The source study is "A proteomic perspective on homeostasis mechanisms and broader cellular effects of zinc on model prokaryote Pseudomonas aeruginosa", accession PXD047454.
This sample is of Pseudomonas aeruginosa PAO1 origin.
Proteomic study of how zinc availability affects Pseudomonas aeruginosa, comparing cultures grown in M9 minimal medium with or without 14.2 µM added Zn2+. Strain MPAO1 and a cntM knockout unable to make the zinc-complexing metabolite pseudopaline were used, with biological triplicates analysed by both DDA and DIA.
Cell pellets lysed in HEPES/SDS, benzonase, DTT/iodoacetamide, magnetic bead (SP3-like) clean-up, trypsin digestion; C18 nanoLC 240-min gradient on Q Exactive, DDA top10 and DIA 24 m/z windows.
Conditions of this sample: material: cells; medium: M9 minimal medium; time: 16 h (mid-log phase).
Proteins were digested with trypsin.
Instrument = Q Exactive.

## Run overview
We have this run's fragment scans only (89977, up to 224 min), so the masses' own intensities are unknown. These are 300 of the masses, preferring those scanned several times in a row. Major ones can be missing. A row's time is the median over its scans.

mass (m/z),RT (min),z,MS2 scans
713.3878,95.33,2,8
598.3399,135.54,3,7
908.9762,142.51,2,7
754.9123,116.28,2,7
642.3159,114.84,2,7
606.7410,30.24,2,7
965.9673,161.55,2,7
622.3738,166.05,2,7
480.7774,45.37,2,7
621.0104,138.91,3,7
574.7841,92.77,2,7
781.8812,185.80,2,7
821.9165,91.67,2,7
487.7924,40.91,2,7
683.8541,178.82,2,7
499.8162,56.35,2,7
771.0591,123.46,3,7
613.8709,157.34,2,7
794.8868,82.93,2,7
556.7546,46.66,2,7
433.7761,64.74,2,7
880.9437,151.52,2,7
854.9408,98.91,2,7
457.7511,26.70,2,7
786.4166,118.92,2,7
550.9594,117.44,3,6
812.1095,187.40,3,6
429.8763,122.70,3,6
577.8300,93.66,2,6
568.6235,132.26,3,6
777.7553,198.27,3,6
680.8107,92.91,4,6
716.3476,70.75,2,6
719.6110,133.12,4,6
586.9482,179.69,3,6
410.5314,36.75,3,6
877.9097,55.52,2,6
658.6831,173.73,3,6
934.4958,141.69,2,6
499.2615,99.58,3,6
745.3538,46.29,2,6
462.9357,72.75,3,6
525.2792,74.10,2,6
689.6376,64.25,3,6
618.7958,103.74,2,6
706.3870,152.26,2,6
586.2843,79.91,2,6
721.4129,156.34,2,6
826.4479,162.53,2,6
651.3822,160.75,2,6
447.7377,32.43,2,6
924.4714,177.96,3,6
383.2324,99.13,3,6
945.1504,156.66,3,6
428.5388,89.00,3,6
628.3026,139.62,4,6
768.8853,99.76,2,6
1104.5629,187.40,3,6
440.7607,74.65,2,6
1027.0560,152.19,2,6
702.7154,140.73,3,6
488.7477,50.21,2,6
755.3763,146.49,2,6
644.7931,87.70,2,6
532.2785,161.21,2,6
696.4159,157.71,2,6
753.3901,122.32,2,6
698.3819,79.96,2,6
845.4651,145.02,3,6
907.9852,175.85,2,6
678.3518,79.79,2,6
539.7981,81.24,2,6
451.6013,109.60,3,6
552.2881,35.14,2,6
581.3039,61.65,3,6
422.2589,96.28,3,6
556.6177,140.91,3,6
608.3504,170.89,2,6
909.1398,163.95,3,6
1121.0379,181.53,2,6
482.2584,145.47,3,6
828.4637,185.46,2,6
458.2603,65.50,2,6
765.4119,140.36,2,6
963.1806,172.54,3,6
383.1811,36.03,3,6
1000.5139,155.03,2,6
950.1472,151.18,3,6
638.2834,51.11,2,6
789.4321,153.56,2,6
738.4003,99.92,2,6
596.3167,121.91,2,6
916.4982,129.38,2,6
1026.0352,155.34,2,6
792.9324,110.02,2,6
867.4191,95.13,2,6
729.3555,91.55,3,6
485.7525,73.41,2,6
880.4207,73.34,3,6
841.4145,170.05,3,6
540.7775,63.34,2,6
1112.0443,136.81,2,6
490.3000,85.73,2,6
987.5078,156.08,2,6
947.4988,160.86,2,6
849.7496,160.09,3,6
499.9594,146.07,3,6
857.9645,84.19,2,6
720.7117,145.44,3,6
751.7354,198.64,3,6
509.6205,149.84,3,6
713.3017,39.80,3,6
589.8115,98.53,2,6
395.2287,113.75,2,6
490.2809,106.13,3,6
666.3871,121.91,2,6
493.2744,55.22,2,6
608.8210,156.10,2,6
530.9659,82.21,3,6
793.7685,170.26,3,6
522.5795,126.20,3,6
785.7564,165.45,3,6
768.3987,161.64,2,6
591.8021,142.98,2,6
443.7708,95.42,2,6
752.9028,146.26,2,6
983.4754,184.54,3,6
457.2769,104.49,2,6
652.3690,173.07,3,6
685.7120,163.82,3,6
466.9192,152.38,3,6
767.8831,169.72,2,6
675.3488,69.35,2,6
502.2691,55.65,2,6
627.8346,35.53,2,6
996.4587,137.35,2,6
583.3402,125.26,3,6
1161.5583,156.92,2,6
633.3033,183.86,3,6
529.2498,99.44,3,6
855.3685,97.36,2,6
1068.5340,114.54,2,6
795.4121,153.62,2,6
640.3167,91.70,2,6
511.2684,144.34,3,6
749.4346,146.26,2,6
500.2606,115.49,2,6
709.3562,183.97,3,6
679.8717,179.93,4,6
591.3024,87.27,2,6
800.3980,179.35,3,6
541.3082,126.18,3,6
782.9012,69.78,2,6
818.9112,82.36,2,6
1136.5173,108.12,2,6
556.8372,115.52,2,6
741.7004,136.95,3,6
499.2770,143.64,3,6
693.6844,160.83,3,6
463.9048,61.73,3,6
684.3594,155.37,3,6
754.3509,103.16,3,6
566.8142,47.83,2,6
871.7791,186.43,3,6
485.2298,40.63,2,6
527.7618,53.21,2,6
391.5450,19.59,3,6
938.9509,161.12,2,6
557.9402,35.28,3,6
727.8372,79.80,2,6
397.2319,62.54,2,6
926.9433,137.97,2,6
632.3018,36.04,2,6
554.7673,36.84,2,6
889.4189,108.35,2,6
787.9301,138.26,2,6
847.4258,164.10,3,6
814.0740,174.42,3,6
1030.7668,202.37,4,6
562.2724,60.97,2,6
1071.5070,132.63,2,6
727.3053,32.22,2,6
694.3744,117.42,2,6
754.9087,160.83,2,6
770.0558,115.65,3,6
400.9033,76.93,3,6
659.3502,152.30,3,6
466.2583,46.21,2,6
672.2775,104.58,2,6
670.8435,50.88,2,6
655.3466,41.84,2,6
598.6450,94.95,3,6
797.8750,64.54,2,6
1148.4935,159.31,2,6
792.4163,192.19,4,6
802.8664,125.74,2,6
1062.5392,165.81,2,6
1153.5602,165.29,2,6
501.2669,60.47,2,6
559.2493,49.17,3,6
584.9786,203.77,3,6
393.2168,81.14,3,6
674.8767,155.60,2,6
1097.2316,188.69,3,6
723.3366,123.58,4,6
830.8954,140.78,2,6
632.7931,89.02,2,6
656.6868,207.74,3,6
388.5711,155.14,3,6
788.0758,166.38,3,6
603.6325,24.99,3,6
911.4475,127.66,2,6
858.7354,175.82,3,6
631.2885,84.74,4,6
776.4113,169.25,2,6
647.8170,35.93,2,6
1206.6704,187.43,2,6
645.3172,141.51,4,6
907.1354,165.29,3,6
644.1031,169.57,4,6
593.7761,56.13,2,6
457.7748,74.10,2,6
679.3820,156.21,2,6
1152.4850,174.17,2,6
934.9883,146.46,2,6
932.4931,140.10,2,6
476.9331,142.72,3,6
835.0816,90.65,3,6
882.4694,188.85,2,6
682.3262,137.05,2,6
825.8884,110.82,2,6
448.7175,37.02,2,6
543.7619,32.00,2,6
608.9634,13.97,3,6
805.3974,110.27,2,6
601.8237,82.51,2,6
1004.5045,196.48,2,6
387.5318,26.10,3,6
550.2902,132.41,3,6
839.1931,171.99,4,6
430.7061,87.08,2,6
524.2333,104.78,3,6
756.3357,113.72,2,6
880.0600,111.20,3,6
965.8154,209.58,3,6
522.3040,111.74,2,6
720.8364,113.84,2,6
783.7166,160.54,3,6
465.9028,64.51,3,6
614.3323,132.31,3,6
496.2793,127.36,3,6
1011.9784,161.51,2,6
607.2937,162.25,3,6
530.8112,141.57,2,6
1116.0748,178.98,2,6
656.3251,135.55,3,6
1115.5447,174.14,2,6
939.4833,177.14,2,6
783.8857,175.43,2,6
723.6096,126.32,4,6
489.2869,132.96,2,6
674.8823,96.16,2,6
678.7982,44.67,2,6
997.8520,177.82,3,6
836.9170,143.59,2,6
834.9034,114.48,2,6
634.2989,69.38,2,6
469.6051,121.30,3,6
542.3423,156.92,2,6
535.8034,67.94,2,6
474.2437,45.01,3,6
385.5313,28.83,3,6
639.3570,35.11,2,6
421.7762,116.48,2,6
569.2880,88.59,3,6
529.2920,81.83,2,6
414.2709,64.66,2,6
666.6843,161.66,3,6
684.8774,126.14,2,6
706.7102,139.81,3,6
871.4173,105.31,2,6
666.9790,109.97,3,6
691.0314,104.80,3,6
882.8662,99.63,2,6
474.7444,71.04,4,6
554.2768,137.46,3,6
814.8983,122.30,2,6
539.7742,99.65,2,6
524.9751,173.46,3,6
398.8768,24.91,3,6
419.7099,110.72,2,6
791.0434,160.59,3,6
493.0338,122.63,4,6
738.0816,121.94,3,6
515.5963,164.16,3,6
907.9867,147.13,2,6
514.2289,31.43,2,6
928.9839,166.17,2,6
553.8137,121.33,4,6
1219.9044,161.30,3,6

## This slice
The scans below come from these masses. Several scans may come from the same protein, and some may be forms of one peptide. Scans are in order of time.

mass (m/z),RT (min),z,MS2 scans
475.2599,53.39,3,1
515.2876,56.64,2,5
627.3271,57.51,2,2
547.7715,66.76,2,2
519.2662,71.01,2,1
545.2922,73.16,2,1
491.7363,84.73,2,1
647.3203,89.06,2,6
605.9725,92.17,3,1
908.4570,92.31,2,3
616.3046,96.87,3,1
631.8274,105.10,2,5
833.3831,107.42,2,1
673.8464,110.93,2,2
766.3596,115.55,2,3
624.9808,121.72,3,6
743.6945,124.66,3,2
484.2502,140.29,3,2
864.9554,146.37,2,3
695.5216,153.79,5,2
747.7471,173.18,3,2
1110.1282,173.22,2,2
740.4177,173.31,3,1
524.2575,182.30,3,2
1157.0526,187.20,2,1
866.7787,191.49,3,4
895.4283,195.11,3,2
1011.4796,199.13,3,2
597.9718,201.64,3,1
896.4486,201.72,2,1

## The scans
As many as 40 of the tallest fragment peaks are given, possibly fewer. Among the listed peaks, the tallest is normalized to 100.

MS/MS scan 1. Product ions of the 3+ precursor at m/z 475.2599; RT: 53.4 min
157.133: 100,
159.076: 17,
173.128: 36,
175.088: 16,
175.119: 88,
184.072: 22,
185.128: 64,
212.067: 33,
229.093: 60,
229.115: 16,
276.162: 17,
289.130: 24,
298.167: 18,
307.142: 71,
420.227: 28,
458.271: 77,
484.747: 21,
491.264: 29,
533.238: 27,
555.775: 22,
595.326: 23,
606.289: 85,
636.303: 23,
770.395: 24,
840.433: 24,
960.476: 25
Ions assigned: 175.12 is y1 +R, 458.27 is y4 +PVS, 595.33 is y5 +H, 298.17 is y5²⁺, 840.43 is y8 +ASS, 484.75 is y10²⁺ +GA, 185.13 is b2 +LA, 157.13 is a2, 159.08 is internal AS
Proposed peptide: LAASLGAASSHPVSR - 90%

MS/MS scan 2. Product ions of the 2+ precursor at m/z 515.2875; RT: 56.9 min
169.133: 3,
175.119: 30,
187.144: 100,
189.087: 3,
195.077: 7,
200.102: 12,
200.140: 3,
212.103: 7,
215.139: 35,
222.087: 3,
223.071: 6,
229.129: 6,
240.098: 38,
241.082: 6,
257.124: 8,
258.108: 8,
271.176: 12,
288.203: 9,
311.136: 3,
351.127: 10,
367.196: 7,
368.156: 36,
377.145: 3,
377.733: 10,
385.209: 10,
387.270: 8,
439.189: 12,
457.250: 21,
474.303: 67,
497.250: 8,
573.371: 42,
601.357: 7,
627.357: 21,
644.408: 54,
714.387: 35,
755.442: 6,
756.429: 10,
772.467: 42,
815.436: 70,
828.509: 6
Ions assigned: 175.12 is y1 +R, 288.20 is y2 +L, 387.27 is y3 +V, 474.30 is y4 +S, 573.37 is y5 +V, 644.41 is y6 +A, 772.47 is y7 +Q, 258.11 is b2 +EQ, 271.18 is y2-NH3, 755.44 is y7-NH3, 377.73 is y7-H2O²⁺, 240.10 is b2-H2O, 241.08 is b2-NH3, 368.16 is b3-H2O, 439.19 is b4-H2O, 200.10 is internal QA, 229.13 is internal QQ-CO, 257.12 is internal QQ
Proposed peptide: EQQAVSVLR - 99%
Probably co-isolated: TLTSIGPANR (2+), giving 215.14 is b2, 457.25 is y4, 627.36 is y6, 714.39 is y7, 815.44 is y8

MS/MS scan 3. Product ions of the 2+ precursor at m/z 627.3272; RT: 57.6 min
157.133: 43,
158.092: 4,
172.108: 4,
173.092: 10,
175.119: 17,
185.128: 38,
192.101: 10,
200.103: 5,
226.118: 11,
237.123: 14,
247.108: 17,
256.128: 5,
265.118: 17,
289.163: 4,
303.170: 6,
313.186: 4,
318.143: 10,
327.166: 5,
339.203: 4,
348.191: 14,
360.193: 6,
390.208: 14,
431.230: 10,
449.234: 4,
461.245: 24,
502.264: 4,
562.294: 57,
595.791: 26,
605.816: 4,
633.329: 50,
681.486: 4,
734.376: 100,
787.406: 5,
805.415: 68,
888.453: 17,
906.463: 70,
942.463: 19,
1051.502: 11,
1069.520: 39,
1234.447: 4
Ions assigned: 175.12 is y1 +R, 289.16 is y3 +GG, 390.21 is y4 +T, 461.25 is y5 +A, 562.29 is y6 +T, 633.33 is y7 +A, 734.38 is y8 +T, 805.42 is y9 +A, 906.46 is y10 +T, 1069.52 is y11 +Y, 185.13 is b2 +AL, 348.19 is b3 +Y, 449.23 is b4 +T, 158.09 is y1-NH3, 787.41 is y9-H2O, 888.45 is y10-H2O, 431.23 is b4-H2O, 502.26 is b5-H2O, 157.13 is a2, 173.09 is internal TA, 237.12 is internal YT-CO, 247.11 is internal YT-H2O, 265.12 is internal YT
Proposed peptide: ALYTATATATGGR - 99%

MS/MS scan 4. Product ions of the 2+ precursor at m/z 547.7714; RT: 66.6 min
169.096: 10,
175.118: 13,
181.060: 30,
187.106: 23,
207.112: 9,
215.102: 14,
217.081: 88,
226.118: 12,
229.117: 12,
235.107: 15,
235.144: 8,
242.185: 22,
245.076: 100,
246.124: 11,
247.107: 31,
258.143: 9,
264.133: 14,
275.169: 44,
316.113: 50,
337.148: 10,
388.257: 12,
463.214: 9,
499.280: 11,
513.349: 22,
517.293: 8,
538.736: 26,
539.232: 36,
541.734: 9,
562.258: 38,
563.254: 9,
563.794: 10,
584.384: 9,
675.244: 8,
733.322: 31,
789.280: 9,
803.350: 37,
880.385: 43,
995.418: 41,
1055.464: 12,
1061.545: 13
Ions assigned: 275.17 is y2 +KQ, 388.26 is y3 +I, 517.29 is y4 +E, 245.08 is b2 +DE, 316.11 is b3 +A, 258.14 is y2-NH3, 499.28 is y4-H2O, 217.08 is a2, 463.21 is internal EAYV
Proposed peptide: DEAYVEIKQ - 99%

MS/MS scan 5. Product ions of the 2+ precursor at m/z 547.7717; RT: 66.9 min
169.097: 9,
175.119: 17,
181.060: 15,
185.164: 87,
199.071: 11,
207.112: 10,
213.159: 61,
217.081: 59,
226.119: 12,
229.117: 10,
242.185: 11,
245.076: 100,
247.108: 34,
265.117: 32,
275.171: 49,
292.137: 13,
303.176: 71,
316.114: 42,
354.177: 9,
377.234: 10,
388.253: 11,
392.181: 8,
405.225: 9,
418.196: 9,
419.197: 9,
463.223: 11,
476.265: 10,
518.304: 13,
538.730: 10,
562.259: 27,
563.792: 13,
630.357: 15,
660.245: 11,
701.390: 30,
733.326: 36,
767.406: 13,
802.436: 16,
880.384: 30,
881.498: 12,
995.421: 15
Same precursor as scan 4 and at about the same time. Shared peaks include scan 4's b2, b3, y2 and y3.
Ions assigned: 275.17 is y2 +KQ, 388.25 is y3 +I, 245.08 is b2 +DE, 316.11 is b3 +A, 217.08 is a2, 392.18 is internal YVE
Proposed peptide: DEAYVEIKQ - 90%

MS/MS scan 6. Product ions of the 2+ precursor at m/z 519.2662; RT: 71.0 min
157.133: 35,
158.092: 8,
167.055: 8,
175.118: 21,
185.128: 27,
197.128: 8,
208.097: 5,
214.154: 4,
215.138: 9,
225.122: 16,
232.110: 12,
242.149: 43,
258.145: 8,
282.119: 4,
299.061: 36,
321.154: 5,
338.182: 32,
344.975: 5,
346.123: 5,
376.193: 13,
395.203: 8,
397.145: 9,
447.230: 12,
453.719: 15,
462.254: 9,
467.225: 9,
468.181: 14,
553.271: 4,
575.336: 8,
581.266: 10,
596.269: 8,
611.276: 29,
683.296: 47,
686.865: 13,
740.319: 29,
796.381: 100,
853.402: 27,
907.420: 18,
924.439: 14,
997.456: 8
Ions assigned: 175.12 is y1 +R, 338.18 is y2 +Y, 467.23 is y3 +E, 596.27 is y4 +E, 683.30 is y5 +S, 796.38 is y6 +L, 924.44 is y7 +Q, 242.15 is b2 +IQ, 158.09 is y1-NH3, 321.15 is y2-NH3, 907.42 is y7-NH3, 453.72 is y7-H2O²⁺, 225.12 is b2-NH3, 214.15 is a2, 346.12 is internal SEE
Proposed peptide: IQLSEEYR - 99%

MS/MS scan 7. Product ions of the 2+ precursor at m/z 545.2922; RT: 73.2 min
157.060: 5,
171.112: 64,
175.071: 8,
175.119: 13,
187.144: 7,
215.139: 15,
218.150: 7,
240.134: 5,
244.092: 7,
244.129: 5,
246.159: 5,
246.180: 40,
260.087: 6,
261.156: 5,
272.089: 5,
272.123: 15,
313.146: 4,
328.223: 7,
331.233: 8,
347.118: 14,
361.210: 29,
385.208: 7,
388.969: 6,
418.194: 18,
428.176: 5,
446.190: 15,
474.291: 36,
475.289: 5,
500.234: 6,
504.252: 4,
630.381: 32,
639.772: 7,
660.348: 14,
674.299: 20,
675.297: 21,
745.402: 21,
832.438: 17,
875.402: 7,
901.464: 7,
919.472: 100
Ions assigned: 246.18 is y2 +VK, 361.21 is y3 +D, 474.29 is y4 +L, 630.38 is y6 +GV, 745.40 is y7 +D, 832.44 is y8 +S, 919.47 is y9 +S, 171.11 is b2 +AV, 901.46 is y9-H2O, 240.13 is b3-H2O, 157.06 is internal SS-H2O, 175.07 is internal SS, 260.09 is internal SDG, 272.12 is internal DGV, 347.12 is internal SSDG, 385.21 is internal DGVL
Proposed peptide: AVSSDGVLDVK - 99%

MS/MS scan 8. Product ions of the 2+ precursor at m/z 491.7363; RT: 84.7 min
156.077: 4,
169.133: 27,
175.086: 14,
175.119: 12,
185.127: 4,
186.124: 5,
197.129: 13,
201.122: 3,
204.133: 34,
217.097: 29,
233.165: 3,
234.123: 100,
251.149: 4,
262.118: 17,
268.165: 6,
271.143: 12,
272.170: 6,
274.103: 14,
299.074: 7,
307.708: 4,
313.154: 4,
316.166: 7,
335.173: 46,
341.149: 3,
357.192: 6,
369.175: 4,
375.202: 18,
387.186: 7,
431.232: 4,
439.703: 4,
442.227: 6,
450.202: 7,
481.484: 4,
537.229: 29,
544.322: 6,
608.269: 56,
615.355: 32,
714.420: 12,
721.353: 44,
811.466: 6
Ions assigned: 204.13 is y2 +GK, 335.17 is y3 +M, 450.20 is y4 +D, 537.23 is y5 +S, 608.27 is y6 +A, 721.35 is y7 +L, 262.12 is b2 +NF, 375.20 is b3 +L, 186.12 is y2-H2O, 357.19 is b3-H2O, 234.12 is a2, 185.13 is internal LA, 274.10 is internal ASD, 387.19 is internal LASD
Proposed peptide: NFLASDMGK - 99%

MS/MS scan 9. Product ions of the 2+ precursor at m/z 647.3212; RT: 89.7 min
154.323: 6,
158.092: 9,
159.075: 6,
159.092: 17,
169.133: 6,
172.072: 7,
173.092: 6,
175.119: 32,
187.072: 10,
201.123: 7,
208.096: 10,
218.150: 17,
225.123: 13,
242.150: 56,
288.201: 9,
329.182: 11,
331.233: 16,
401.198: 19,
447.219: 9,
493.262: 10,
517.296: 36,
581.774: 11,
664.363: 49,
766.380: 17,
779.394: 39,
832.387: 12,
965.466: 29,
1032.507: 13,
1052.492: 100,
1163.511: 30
Ions assigned: 218.15 is y2 +AK, 331.23 is y3 +L, 517.30 is y5 +GE, 664.36 is y6 +F, 779.39 is y7 +D, 965.47 is y9 +GE, 1052.49 is y10 +S, 242.15 is b2 +IQ, 329.18 is b3 +S, 201.12 is y2-NH3, 1163.51 is y11-NH3, 581.77 is y11-H2O²⁺, 225.12 is b2-NH3, 159.08 is internal GE-CO, 187.07 is internal GE
Proposed peptide: IQSGEDFGELAK - 99%

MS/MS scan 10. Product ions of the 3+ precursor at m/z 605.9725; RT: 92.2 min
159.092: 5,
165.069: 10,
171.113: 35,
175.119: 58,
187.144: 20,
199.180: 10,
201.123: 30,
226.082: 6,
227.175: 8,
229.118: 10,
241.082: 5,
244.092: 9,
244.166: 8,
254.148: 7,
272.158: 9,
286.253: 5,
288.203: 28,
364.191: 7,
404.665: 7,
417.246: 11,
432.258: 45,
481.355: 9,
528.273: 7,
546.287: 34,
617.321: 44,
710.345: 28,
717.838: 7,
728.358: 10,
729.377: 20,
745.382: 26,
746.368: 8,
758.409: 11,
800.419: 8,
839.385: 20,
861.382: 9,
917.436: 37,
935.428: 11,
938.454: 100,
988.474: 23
Ions assigned: 175.12 is y1 +R, 288.20 is y2 +I, 417.25 is y3 +E, 546.29 is y4 +E, 617.32 is y5 +A, 745.38 is y6 +Q, 917.44 is y8 +GD, 988.47 is y9 +A, 227.18 is b2 +LL, 729.38 is b7, 528.27 is y4-H2O, 728.36 is y6-NH3, 364.19 is y6-H2O²⁺, 199.18 is a2, 171.11 is internal VA, 244.09 is internal DQ
Proposed peptide: LLQSTADVAGDQAEEIR - 99%

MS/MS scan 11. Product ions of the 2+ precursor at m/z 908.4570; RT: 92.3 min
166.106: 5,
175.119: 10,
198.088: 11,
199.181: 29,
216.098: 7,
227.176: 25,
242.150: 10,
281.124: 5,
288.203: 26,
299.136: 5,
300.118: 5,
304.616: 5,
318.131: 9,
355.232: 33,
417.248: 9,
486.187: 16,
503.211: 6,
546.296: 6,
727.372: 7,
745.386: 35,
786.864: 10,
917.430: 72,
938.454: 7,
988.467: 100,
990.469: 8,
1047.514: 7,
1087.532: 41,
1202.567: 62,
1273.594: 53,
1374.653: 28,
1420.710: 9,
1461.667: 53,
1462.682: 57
The same neutral mass as scan 10, at another charge and at about the same time. Recurring here: that scan's b2, y1, y2, y3, y4, y6, y8 and y9.
Ions assigned: 175.12 is y1 +R, 288.20 is y2 +I, 417.25 is y3 +E, 546.30 is y4 +E, 745.39 is y6 +QA, 917.43 is y8 +GD, 988.47 is y9 +A, 1087.53 is y10 +V, 1202.57 is y11 +D, 1273.59 is y12 +A, 1374.65 is y13 +T, 1461.67 is y14 +S, 227.18 is b2 +LL, 355.23 is b3 +Q, 727.37 is y6-H2O, 786.86 is y15-NH3²⁺, 199.18 is a2, 198.09 is internal QS-H2O, 216.10 is internal QS, 242.15 is internal LQ, 1462.68 is y14 M+1
Proposed peptide: LLQSTADVAGDQAEEIR - 99%

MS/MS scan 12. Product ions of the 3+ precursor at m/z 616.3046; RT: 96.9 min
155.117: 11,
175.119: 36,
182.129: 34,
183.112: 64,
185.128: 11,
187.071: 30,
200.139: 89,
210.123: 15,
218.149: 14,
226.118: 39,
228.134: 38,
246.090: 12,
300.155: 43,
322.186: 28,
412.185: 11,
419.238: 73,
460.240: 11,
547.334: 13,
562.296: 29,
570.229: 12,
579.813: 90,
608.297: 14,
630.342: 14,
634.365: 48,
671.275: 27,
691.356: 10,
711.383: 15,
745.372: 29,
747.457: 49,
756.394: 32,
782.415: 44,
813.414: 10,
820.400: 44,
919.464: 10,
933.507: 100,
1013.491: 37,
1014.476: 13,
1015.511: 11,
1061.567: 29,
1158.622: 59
Ions assigned: 175.12 is y1 +R, 322.19 is y2 +F, 419.24 is y3 +P, 210.12 is y3²⁺, 547.33 is y4 +K, 634.37 is y5 +S, 747.46 is y6 +L, 933.51 is y8 +GE, 1061.57 is y9 +Q, 1158.62 is y10 +P, 579.81 is y10²⁺, 630.34 is y11²⁺ +T, 228.13 is b2 +QV, 570.23 is b5-H2O, 671.28 is b6-H2O, 200.14 is a2, 187.07 is internal GE, 226.12 is internal PQ, 246.09 is internal MN, 300.16 is internal GEL
Proposed peptide: QVMNDTPQGELSKPFR - 90%

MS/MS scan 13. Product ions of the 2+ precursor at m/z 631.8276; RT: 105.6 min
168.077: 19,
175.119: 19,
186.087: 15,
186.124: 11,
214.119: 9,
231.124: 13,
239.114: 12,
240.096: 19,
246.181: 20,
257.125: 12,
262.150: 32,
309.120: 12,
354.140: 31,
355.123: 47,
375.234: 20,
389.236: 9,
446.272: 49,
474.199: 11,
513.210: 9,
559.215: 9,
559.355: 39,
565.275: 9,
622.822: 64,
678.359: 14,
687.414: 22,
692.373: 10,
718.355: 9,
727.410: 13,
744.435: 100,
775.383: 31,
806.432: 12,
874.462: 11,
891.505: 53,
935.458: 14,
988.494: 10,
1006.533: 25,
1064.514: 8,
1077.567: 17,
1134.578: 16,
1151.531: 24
Ions assigned: 175.12 is y1 +R, 262.15 is y2 +S, 375.23 is y3 +I, 446.27 is y4 +A, 559.36 is y5 +L, 687.41 is y6 +Q, 744.44 is y7 +G, 891.51 is y8 +F, 1006.53 is y9 +D, 1077.57 is y10 +A, 1134.58 is y11 +G, 186.09 is b2 +QG, 257.13 is b3 +A, 727.41 is y7-NH3, 168.08 is b2-H2O, 239.11 is b3-H2O, 240.10 is b3-NH3, 354.14 is b4-H2O, 355.12 is b4-NH3, 559.22 is b6-NH3, 622.82 is p-H2O²⁺
Proposed peptide: QGADFGQLAISR - 99%
Probably co-isolated: ISEEQLENFR (2+), giving 565.28 is y4, 678.36 is y5, 935.46 is y7, 1151.53 is y9

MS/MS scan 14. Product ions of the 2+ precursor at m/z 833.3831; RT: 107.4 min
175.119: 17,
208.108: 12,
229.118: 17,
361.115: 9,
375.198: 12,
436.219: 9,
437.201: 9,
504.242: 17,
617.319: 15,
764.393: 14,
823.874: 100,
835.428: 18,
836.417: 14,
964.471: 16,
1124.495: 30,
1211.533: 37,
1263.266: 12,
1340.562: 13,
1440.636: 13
Ions assigned: none made
Proposed peptide: unidentified
Part of the spectrum fits: QPVESC(cam)EAFLEAER (2+), giving 175.12 is y1, 375.20 is y3, 504.24 is y4, 764.39 is y6, 835.43 is y7, 964.47 is y8, 1211.53 is y10

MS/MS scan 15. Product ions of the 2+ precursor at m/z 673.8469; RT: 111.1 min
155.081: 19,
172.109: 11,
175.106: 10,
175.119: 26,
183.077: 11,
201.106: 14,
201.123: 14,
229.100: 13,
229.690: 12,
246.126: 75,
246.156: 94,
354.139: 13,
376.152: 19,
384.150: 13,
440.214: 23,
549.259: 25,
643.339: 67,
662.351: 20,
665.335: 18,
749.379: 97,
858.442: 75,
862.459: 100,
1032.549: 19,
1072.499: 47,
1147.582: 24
Ions assigned: 175.12 is y1 +R, 246.16 is y2 +A, 549.26 is y5 +STD, 662.35 is y6 +L, 749.38 is y7 +S, 862.46 is y8 +L, 1032.55 is y10 +GI, 1147.58 is y11 +D, 183.08 is b2-NH3, 354.14 is b4-H2O, 172.11 is a2, 665.34 is p-NH3²⁺, 201.12 is internal LS
Proposed peptide: QADGILSLSTDAR - 99%

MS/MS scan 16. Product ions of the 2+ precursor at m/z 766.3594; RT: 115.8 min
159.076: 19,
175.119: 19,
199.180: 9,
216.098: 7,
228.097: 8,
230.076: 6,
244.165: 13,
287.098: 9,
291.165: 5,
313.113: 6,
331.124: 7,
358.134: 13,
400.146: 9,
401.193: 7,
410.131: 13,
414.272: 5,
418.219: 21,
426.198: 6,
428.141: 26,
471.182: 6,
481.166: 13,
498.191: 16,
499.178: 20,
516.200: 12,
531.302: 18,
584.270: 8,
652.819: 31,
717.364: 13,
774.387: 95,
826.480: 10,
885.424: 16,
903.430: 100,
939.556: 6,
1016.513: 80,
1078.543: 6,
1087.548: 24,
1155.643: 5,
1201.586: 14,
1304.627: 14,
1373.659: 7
Ions assigned: 175.12 is y1 +R, 418.22 is y3 +GW, 531.30 is y4 +I, 717.36 is y6 +GE, 774.39 is y7 +G, 903.43 is y8 +E, 1016.51 is y9 +L, 1087.55 is y10 +A, 1201.59 is y11 +N, 159.08 is b2 +SA, 216.10 is b3 +G, 331.12 is b4 +D, 516.20 is b6 +NA, 401.19 is y3-NH3, 885.42 is y8-H2O, 313.11 is b4-H2O, 428.14 is b5-NH3, 498.19 is b6-H2O, 499.18 is b6-NH3, 230.08 is internal DN, 287.10 is internal GDN, 358.13 is internal AGDN
Proposed peptide: SAGDNALEGGEIGWR - 99%

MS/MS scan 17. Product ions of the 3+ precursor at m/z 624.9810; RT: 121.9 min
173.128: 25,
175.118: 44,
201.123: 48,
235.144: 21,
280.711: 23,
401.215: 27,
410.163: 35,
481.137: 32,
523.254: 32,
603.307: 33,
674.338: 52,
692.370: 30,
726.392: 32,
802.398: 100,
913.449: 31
Ions assigned: 175.12 is y1 +R, 603.31 is y5, 674.34 is y6 +A, 802.40 is y7 +Q
Proposed peptide: ENTTIIDGAGVQADIEAR - 20%; else LLQSTADVAGDQAE(cam)EIR - 20%; else LLQSTADVAGDQAEE(cam)IR - 20%; else none of these - 40%

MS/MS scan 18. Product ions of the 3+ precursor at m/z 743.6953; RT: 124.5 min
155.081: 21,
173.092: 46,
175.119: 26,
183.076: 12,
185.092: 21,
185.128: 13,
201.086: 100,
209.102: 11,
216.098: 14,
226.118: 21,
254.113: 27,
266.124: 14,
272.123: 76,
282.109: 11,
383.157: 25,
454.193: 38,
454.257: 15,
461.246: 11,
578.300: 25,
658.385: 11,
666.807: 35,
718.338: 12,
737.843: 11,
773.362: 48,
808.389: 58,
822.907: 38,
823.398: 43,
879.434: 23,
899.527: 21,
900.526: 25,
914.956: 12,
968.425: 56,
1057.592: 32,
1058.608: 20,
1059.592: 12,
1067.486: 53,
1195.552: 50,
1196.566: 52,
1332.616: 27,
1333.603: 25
Ions assigned: 175.12 is y1 +R, 461.25 is y4 +NAT, 808.39 is y7 +PYS, 968.43 is y8 +C(cam), 1067.49 is y9 +V, 1195.55 is y10 +Q, 1332.62 is y11 +H, 666.81 is y11²⁺, 737.84 is y13²⁺ +AA, 773.36 is y14²⁺ +A, 822.91 is y15²⁺ +V, 879.43 is y16²⁺ +L, 914.96 is y17²⁺ +A, 201.09 is b2 +EA, 272.12 is b3 +A, 183.08 is b2-H2O, 254.11 is b3-H2O, 383.16 is b4-H2O, 454.19 is b5-H2O, 173.09 is a2, 185.13 is internal AL, 209.10 is internal AH, 266.12 is internal HQ
Proposed peptide: EAAEALVAAAHQVC(cam)PYSNATR - 99%

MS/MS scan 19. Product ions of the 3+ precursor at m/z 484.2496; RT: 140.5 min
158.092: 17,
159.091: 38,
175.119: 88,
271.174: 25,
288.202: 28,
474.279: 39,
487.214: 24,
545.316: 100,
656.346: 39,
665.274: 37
Ions assigned: 175.12 is y1 +R, 288.20 is y2 +L, 474.28 is y3 +W, 545.32 is y4 +A, 665.27 is b5, 158.09 is y1-NH3, 271.17 is y2-NH3, 656.35 is y5-NH3, 159.09 is immonium W
Proposed peptide: KYDEELQAWLR - 99%

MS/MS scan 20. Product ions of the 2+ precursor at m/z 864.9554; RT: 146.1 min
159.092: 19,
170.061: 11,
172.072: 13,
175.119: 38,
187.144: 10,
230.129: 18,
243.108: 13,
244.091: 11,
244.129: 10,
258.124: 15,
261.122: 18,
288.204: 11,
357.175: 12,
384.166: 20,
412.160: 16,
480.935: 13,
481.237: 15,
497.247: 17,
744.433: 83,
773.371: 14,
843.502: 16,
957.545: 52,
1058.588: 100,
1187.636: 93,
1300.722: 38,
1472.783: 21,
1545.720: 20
Ions assigned: 175.12 is y1 +R, 288.20 is y2 +L, 744.43 is y6, 843.50 is y7 +V, 957.55 is y8 +N, 1058.59 is y9 +T, 1187.64 is y10 +E, 1300.72 is y11 +L, 258.12 is b2 +WA, 412.16 is b4-NH3, 230.13 is a2, 172.07 is internal GN, 243.11 is internal AGN, 357.18 is internal NLE, 159.09 is immonium W
Proposed peptide: WAGNLETNVSQQLLR - 99%

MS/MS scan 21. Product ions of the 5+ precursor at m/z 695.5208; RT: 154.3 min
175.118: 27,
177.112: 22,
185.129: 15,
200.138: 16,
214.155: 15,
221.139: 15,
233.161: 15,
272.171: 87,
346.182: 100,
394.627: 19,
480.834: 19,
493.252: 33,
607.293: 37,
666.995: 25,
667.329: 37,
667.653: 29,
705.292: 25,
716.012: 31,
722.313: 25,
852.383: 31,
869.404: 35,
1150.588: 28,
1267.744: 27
Ions assigned: none made
Proposed peptide: unassigned

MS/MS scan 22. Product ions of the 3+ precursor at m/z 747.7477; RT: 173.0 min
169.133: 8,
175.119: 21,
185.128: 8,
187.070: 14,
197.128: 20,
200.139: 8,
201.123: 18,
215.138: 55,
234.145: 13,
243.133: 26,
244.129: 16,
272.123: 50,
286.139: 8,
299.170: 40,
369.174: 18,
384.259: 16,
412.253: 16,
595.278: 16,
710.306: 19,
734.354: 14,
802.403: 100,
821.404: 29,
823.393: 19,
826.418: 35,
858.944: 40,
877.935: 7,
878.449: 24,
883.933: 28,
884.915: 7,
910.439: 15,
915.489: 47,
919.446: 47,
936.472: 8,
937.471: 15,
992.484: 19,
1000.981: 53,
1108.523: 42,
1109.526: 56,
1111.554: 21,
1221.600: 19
Ions assigned: 175.12 is y1 +R, 802.40 is y16²⁺, 858.94 is y17²⁺ +I, 915.49 is y18²⁺ +L, 185.13 is b2 +LA, 299.17 is b3 +N, 412.25 is b4 +I, 384.26 is a4
Proposed peptide: LANILIPVPEAASSDVIQAAAR + a sodium ion in place of a proton (+21.982 Da) (site open) - 30%; else none of these - 70%

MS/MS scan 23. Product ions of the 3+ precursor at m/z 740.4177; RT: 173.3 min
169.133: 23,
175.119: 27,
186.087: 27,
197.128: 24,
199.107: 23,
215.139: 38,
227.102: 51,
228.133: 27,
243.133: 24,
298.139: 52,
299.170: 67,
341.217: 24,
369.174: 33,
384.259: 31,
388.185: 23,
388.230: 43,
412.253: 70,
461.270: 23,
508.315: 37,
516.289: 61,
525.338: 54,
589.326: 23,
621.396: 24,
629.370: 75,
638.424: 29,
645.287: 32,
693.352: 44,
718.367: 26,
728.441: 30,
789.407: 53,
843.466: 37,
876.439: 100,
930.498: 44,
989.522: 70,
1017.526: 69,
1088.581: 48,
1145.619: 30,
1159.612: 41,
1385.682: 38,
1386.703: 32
Ions assigned: 175.12 is y1 +R, 388.23 is y4 +AAA, 516.29 is y5 +Q, 629.37 is y6 +I, 728.44 is y7 +V, 843.47 is y8 +D, 930.50 is y9 +S, 1017.53 is y10 +S, 1159.61 is y12 +AA, 693.35 is y14²⁺ +PE, 299.17 is b3 +LAN, 412.25 is b4 +I, 525.34 is b5 +L, 638.42 is b6 +I, 508.32 is b5-NH3, 621.40 is b6-NH3, 384.26 is a4, 169.13 is internal PV-CO, 186.09 is internal AN, 197.13 is internal PV, 199.11 is internal PE-CO, 227.10 is internal PE, 228.13 is internal NI, 298.14 is internal PEA, 341.22 is internal NIL, 369.17 is internal PEAA
Proposed peptide: LANILIPVPEAASSDVIQAAAR - 99%

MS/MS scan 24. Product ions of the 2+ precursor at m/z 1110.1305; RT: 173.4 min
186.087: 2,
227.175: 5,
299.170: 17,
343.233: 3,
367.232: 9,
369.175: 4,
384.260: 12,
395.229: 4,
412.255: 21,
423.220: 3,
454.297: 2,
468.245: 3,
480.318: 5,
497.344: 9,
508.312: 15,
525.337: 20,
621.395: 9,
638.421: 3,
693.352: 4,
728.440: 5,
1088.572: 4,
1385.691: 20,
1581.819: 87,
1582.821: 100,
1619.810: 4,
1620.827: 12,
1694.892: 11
The same neutral mass as scan 23, in a different charge state and at about the same time. Recurring here: scan 23's b3, b4, b5, b6, y7 and y14²⁺.
Ions assigned: 728.44 is y7, 1088.57 is y11, 1385.69 is y14 +PEA, 693.35 is y14²⁺, 1581.82 is y16 +PV, 1694.89 is y17 +I, 299.17 is b3 +LAN, 412.26 is b4 +I, 525.34 is b5 +L, 638.42 is b6 +I, 395.23 is b4-NH3, 508.31 is b5-NH3, 621.40 is b6-NH3, 384.26 is a4, 497.34 is a5, 186.09 is internal AN, 227.18 is internal IL, 369.18 is internal PEAA, 423.22 is internal PVPE, 454.30 is internal NILI, 1582.82 is y16 M+1
Proposed peptide: LANILIPVPEAASSDVIQAAAR - 90%

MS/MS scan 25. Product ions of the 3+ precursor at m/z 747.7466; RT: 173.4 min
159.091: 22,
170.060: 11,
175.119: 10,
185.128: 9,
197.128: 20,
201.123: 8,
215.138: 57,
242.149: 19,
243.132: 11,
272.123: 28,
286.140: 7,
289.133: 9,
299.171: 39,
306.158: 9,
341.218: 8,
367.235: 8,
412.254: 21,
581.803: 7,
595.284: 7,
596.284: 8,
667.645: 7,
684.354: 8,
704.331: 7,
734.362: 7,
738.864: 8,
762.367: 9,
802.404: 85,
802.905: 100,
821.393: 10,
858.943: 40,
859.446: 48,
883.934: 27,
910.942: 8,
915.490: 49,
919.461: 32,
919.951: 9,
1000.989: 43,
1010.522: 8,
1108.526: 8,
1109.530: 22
Ions assigned: 175.12 is y1 +R, 802.40 is y16²⁺, 858.94 is y17²⁺ +I, 915.49 is y18²⁺ +L, 185.13 is b2 +LA, 299.17 is b3 +N, 412.25 is b4 +I, 341.22 is internal NIL, 802.91 is y16²⁺ M+1, 859.45 is y17²⁺ M+1
Proposed peptide: LANILIPVPEAASSDVIQAAAR, carrying a sodium ion in place of a proton (+21.982 Da) at an undetermined site - 35%; else none of these - 65%

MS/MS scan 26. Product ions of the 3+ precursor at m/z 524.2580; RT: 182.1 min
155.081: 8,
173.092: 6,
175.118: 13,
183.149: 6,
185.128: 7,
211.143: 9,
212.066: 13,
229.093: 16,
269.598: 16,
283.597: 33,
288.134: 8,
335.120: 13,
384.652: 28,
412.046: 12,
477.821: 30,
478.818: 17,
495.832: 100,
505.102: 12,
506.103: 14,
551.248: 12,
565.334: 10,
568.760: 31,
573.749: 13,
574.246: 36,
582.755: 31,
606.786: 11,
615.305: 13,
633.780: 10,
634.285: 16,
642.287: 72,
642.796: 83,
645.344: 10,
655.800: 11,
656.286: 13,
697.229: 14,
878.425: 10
Ions assigned: none made
Proposed peptide: no peptide assigned

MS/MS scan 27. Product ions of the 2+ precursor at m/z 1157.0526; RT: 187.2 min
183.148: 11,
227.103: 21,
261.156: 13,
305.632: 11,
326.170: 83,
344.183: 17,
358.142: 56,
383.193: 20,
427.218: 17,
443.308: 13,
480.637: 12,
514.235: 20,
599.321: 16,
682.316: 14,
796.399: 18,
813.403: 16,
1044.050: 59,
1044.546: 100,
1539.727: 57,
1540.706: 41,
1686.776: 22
Ions assigned: 261.16 is y2 +NK, 1539.73 is y14, 1686.78 is y15 +F, 358.14 is b3 +MPE, 514.24 is b5 +VG, 326.17 is internal PEV, 383.19 is internal PEVG
Proposed peptide: MPEVGIFPAYEANAFATGWNK - 90%

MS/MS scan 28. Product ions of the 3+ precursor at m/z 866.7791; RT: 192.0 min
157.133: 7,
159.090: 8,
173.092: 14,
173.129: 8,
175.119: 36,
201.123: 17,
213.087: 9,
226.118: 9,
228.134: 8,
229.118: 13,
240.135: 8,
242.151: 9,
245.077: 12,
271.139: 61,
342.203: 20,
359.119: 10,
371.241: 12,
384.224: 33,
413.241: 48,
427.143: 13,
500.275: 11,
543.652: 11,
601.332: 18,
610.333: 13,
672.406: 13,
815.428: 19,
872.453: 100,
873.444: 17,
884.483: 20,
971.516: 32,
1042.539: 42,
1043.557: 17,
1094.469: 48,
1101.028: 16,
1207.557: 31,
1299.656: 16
Ions assigned: 175.12 is y1 +R, 371.24 is y3 +PV, 500.28 is y4 +E, 601.33 is y5 +T, 815.43 is y7 +DV, 872.45 is y8 +G, 971.52 is y9 +V, 1042.54 is y10 +A, 873.44 is y17²⁺, 271.14 is b3 +AAQ, 384.22 is b4 +L, 1299.66 is b12, 173.13 is internal SL-CO, 201.12 is internal SL, 226.12 is internal PQ, 228.13 is internal AVG, 242.15 is internal QL
Proposed peptide: AAQLPQPFDSMIGSLAVGDVTEPVR - 99%

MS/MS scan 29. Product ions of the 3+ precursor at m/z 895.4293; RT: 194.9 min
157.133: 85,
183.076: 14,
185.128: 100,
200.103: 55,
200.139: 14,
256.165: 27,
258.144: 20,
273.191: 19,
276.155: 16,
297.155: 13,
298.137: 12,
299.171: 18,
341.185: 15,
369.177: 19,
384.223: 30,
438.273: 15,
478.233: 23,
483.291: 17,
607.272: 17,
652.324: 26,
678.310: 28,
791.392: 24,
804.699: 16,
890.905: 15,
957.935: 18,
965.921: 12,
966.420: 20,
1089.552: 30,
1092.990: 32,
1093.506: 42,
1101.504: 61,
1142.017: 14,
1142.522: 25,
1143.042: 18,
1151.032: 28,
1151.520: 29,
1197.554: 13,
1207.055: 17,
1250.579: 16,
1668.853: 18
Ions assigned: none made
Proposed peptide: none found

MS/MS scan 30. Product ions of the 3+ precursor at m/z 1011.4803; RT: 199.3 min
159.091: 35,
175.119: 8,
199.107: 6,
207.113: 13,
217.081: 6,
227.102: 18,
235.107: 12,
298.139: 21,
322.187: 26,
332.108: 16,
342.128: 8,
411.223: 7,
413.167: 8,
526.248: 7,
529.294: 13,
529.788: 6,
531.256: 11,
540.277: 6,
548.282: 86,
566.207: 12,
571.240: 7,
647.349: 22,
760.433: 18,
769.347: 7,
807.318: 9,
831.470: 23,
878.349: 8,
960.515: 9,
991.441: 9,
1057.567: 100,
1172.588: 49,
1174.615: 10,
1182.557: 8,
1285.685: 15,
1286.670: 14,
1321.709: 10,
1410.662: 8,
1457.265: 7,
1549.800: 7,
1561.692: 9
Ions assigned: 175.12 is y1 +R, 322.19 is y2 +F, 548.28 is y4 +PE, 647.35 is y5 +V, 760.43 is y6 +L, 831.47 is y7 +A, 960.52 is y8 +E, 1057.57 is y9 +P, 1172.59 is y10 +D, 1285.69 is y11 +I, 235.11 is b2 +SF, 566.21 is b5 +SED, 807.32 is b8 +PGS, 878.35 is b9 +A, 991.44 is b10 +L, 531.26 is y4-NH3, 207.11 is a2, 199.11 is internal PE-CO, 217.08 is internal SE, 227.10 is internal PE, 298.14 is internal PEA, 332.11 is internal SED, 342.13 is internal EDP, 411.22 is internal PEAL, 413.17 is internal DPEA, 540.28 is internal PGSALN, 159.09 is immonium W
Proposed peptide: SFSEDPGSALNGGDLNWIDPEALVPEFR - 99%

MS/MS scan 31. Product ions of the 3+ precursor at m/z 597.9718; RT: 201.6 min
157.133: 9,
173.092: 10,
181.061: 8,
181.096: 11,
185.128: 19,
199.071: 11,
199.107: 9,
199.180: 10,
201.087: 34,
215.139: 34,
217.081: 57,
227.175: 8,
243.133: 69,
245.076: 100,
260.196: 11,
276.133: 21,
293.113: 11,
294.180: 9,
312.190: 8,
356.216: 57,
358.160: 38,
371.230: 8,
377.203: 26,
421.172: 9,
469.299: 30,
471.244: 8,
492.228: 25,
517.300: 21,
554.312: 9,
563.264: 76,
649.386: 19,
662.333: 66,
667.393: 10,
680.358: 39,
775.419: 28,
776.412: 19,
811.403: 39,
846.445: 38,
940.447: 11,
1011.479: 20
Ions assigned: 377.20 is y3 +TEK, 492.23 is y4 +D, 563.26 is y5 +A, 662.33 is y6 +V, 775.42 is y7 +L, 846.45 is y8 +A, 245.08 is b2 +DE, 358.16 is b3 +L, 471.24 is b4 +L, 217.08 is a2, 157.13 is internal LA-CO, 173.09 is internal AE-CO, 185.13 is internal LA, 199.18 is internal LL-CO, 201.09 is internal AE, 227.18 is internal LL, 276.13 is internal FQ
Proposed peptide: DELLAEFQALVADTEK - 99%
Probably co-isolated: LELLPTIAEMYEQLK (3+), giving 243.13 is b2, 260.20 is y2, 356.22 is b3, 469.30 is b4, 517.30 is y4, 680.36 is y5, 811.40 is y6, 940.45 is y7, 1011.48 is y8

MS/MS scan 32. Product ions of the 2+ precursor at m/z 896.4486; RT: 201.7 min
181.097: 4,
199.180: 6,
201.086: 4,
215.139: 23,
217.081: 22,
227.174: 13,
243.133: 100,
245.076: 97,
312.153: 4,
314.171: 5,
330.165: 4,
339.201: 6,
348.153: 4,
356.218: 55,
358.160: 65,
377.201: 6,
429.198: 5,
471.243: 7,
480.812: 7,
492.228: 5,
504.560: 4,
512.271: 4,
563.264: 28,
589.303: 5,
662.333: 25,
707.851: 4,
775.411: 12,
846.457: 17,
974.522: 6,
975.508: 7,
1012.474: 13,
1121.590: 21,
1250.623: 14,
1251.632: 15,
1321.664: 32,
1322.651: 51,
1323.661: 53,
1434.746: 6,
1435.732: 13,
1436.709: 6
Same neutral mass as scan 31, at another charge and at about the same time. The peaks in common include that scan's b3, b4, y3, y4, y5, y6, y7 and y8.
Ions assigned: 377.20 is y3 +TEK, 492.23 is y4 +D, 563.26 is y5 +A, 662.33 is y6 +V, 775.41 is y7 +L, 846.46 is y8 +A, 974.52 is y9 +Q, 1121.59 is y10 +F, 1250.62 is y11 +E, 1321.66 is y12 +A, 1434.75 is y13 +L, 245.08 is b2 +DE, 358.16 is b3 +L, 471.24 is b4 +L, 217.08 is a2, 330.17 is a3, 199.18 is internal LL-CO, 201.09 is internal AE, 215.14 is internal EL-CO, 227.17 is internal LL, 243.13 is internal EL, 314.17 is internal LAE, 348.15 is internal AEF, 356.22 is internal ELL, 1251.63 is y11 M+1
Proposed peptide: DELLAEFQALVADTEK - 90%

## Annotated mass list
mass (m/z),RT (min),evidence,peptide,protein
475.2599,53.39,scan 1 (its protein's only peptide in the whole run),LAASLGAASSHPVSR,P-type Zn(2+) transporter (Q9I147) (rests on one peptide)
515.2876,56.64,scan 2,EQQAVSVLR,surA
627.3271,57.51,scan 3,ALYTATATATGGR,ohr
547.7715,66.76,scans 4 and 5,DEAYVEIKQ,surA
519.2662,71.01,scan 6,IQLSEEYR,surA
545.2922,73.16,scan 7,AVSSDGVLDVK,ohr
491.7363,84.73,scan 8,NFLASDMGK,surA
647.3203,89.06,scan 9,IQSGEDFGELAK,surA
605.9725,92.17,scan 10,LLQSTADVAGDQAEEIR,DUF883 domain-containing protein (Q9HZG8)
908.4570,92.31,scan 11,LLQSTADVAGDQAEEIR,DUF883 domain-containing protein (Q9HZG8)
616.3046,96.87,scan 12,QVMNDTPQGELSKPFR,surA
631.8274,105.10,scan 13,QGADFGQLAISR,surA
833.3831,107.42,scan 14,not assigned,-
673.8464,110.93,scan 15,QADGILSLSTDAR,ABC-type transport auxiliary lipoprotein component domain-containing protein (Q9HUK2)
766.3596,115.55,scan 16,SAGDNALEGGEIGWR,surA
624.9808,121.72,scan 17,ENTTIIDGAGVQADIEAR (only a guess),"groEL, if the peptide is right"
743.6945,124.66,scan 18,EAAEALVAAAHQVC(cam)PYSNATR,ohr
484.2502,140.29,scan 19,KYDEELQAWLR,surA
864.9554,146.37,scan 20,WAGNLETNVSQQLLR,ABC-type transport auxiliary lipoprotein component domain-containing protein (Q9HUK2)
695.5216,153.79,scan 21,not assigned,-
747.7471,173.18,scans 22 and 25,"LANILIPVPEAASSDVIQAAAR, carrying a sodium ion in place of a proton (+21.982 Da) at an undetermined site (only a guess)","surA, if the peptide is right"
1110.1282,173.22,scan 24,LANILIPVPEAASSDVIQAAAR,surA
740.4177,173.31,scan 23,LANILIPVPEAASSDVIQAAAR,surA
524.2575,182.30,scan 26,not assigned,-
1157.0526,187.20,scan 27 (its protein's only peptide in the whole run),MPEVGIFPAYEANAFATGWNK,htpX (rests on one peptide)
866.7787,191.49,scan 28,AAQLPQPFDSMIGSLAVGDVTEPVR,surA
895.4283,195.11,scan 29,not assigned,-
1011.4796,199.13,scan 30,SFSEDPGSALNGGDLNWIDPEALVPEFR,surA
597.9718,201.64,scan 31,DELLAEFQALVADTEK,DUF883 domain-containing protein (Q9HZG8)
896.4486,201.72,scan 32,DELLAEFQALVADTEK,DUF883 domain-containing protein (Q9HZG8)

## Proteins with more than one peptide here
- Scans 2, 4, 5, 6, 8, 9, 12, 13, 16, 19, 23, 24, 28 and 30: 12 peptides of Chaperone SurA (surA, Q9I5U3). These scans cover residues 151-189, 200-226, 228-252, 305-360, 384-392, 395-405 and 409-417 of its 417 residues. Scans 22 and 25 may belong here too.
- Scans 3, 7 and 18: 3 peptides of Organic hydroperoxide resistance protein (ohr, Q9HZZ3). These scans cover residues 6-18, 22-32 and 111-131 of its 142 residues.
- Scans 10, 11, 31 and 32: 2 peptides of DUF883 domain-containing protein (PA3040, Q9HZG8). These scans cover residues 12-44 of its 109 residues.
- Scans 15 and 20: 2 peptides of ABC-type transport auxiliary lipoprotein component domain-containing protein (PA4963, Q9HUK2). These scans cover residues 68-95 of its 236 residues.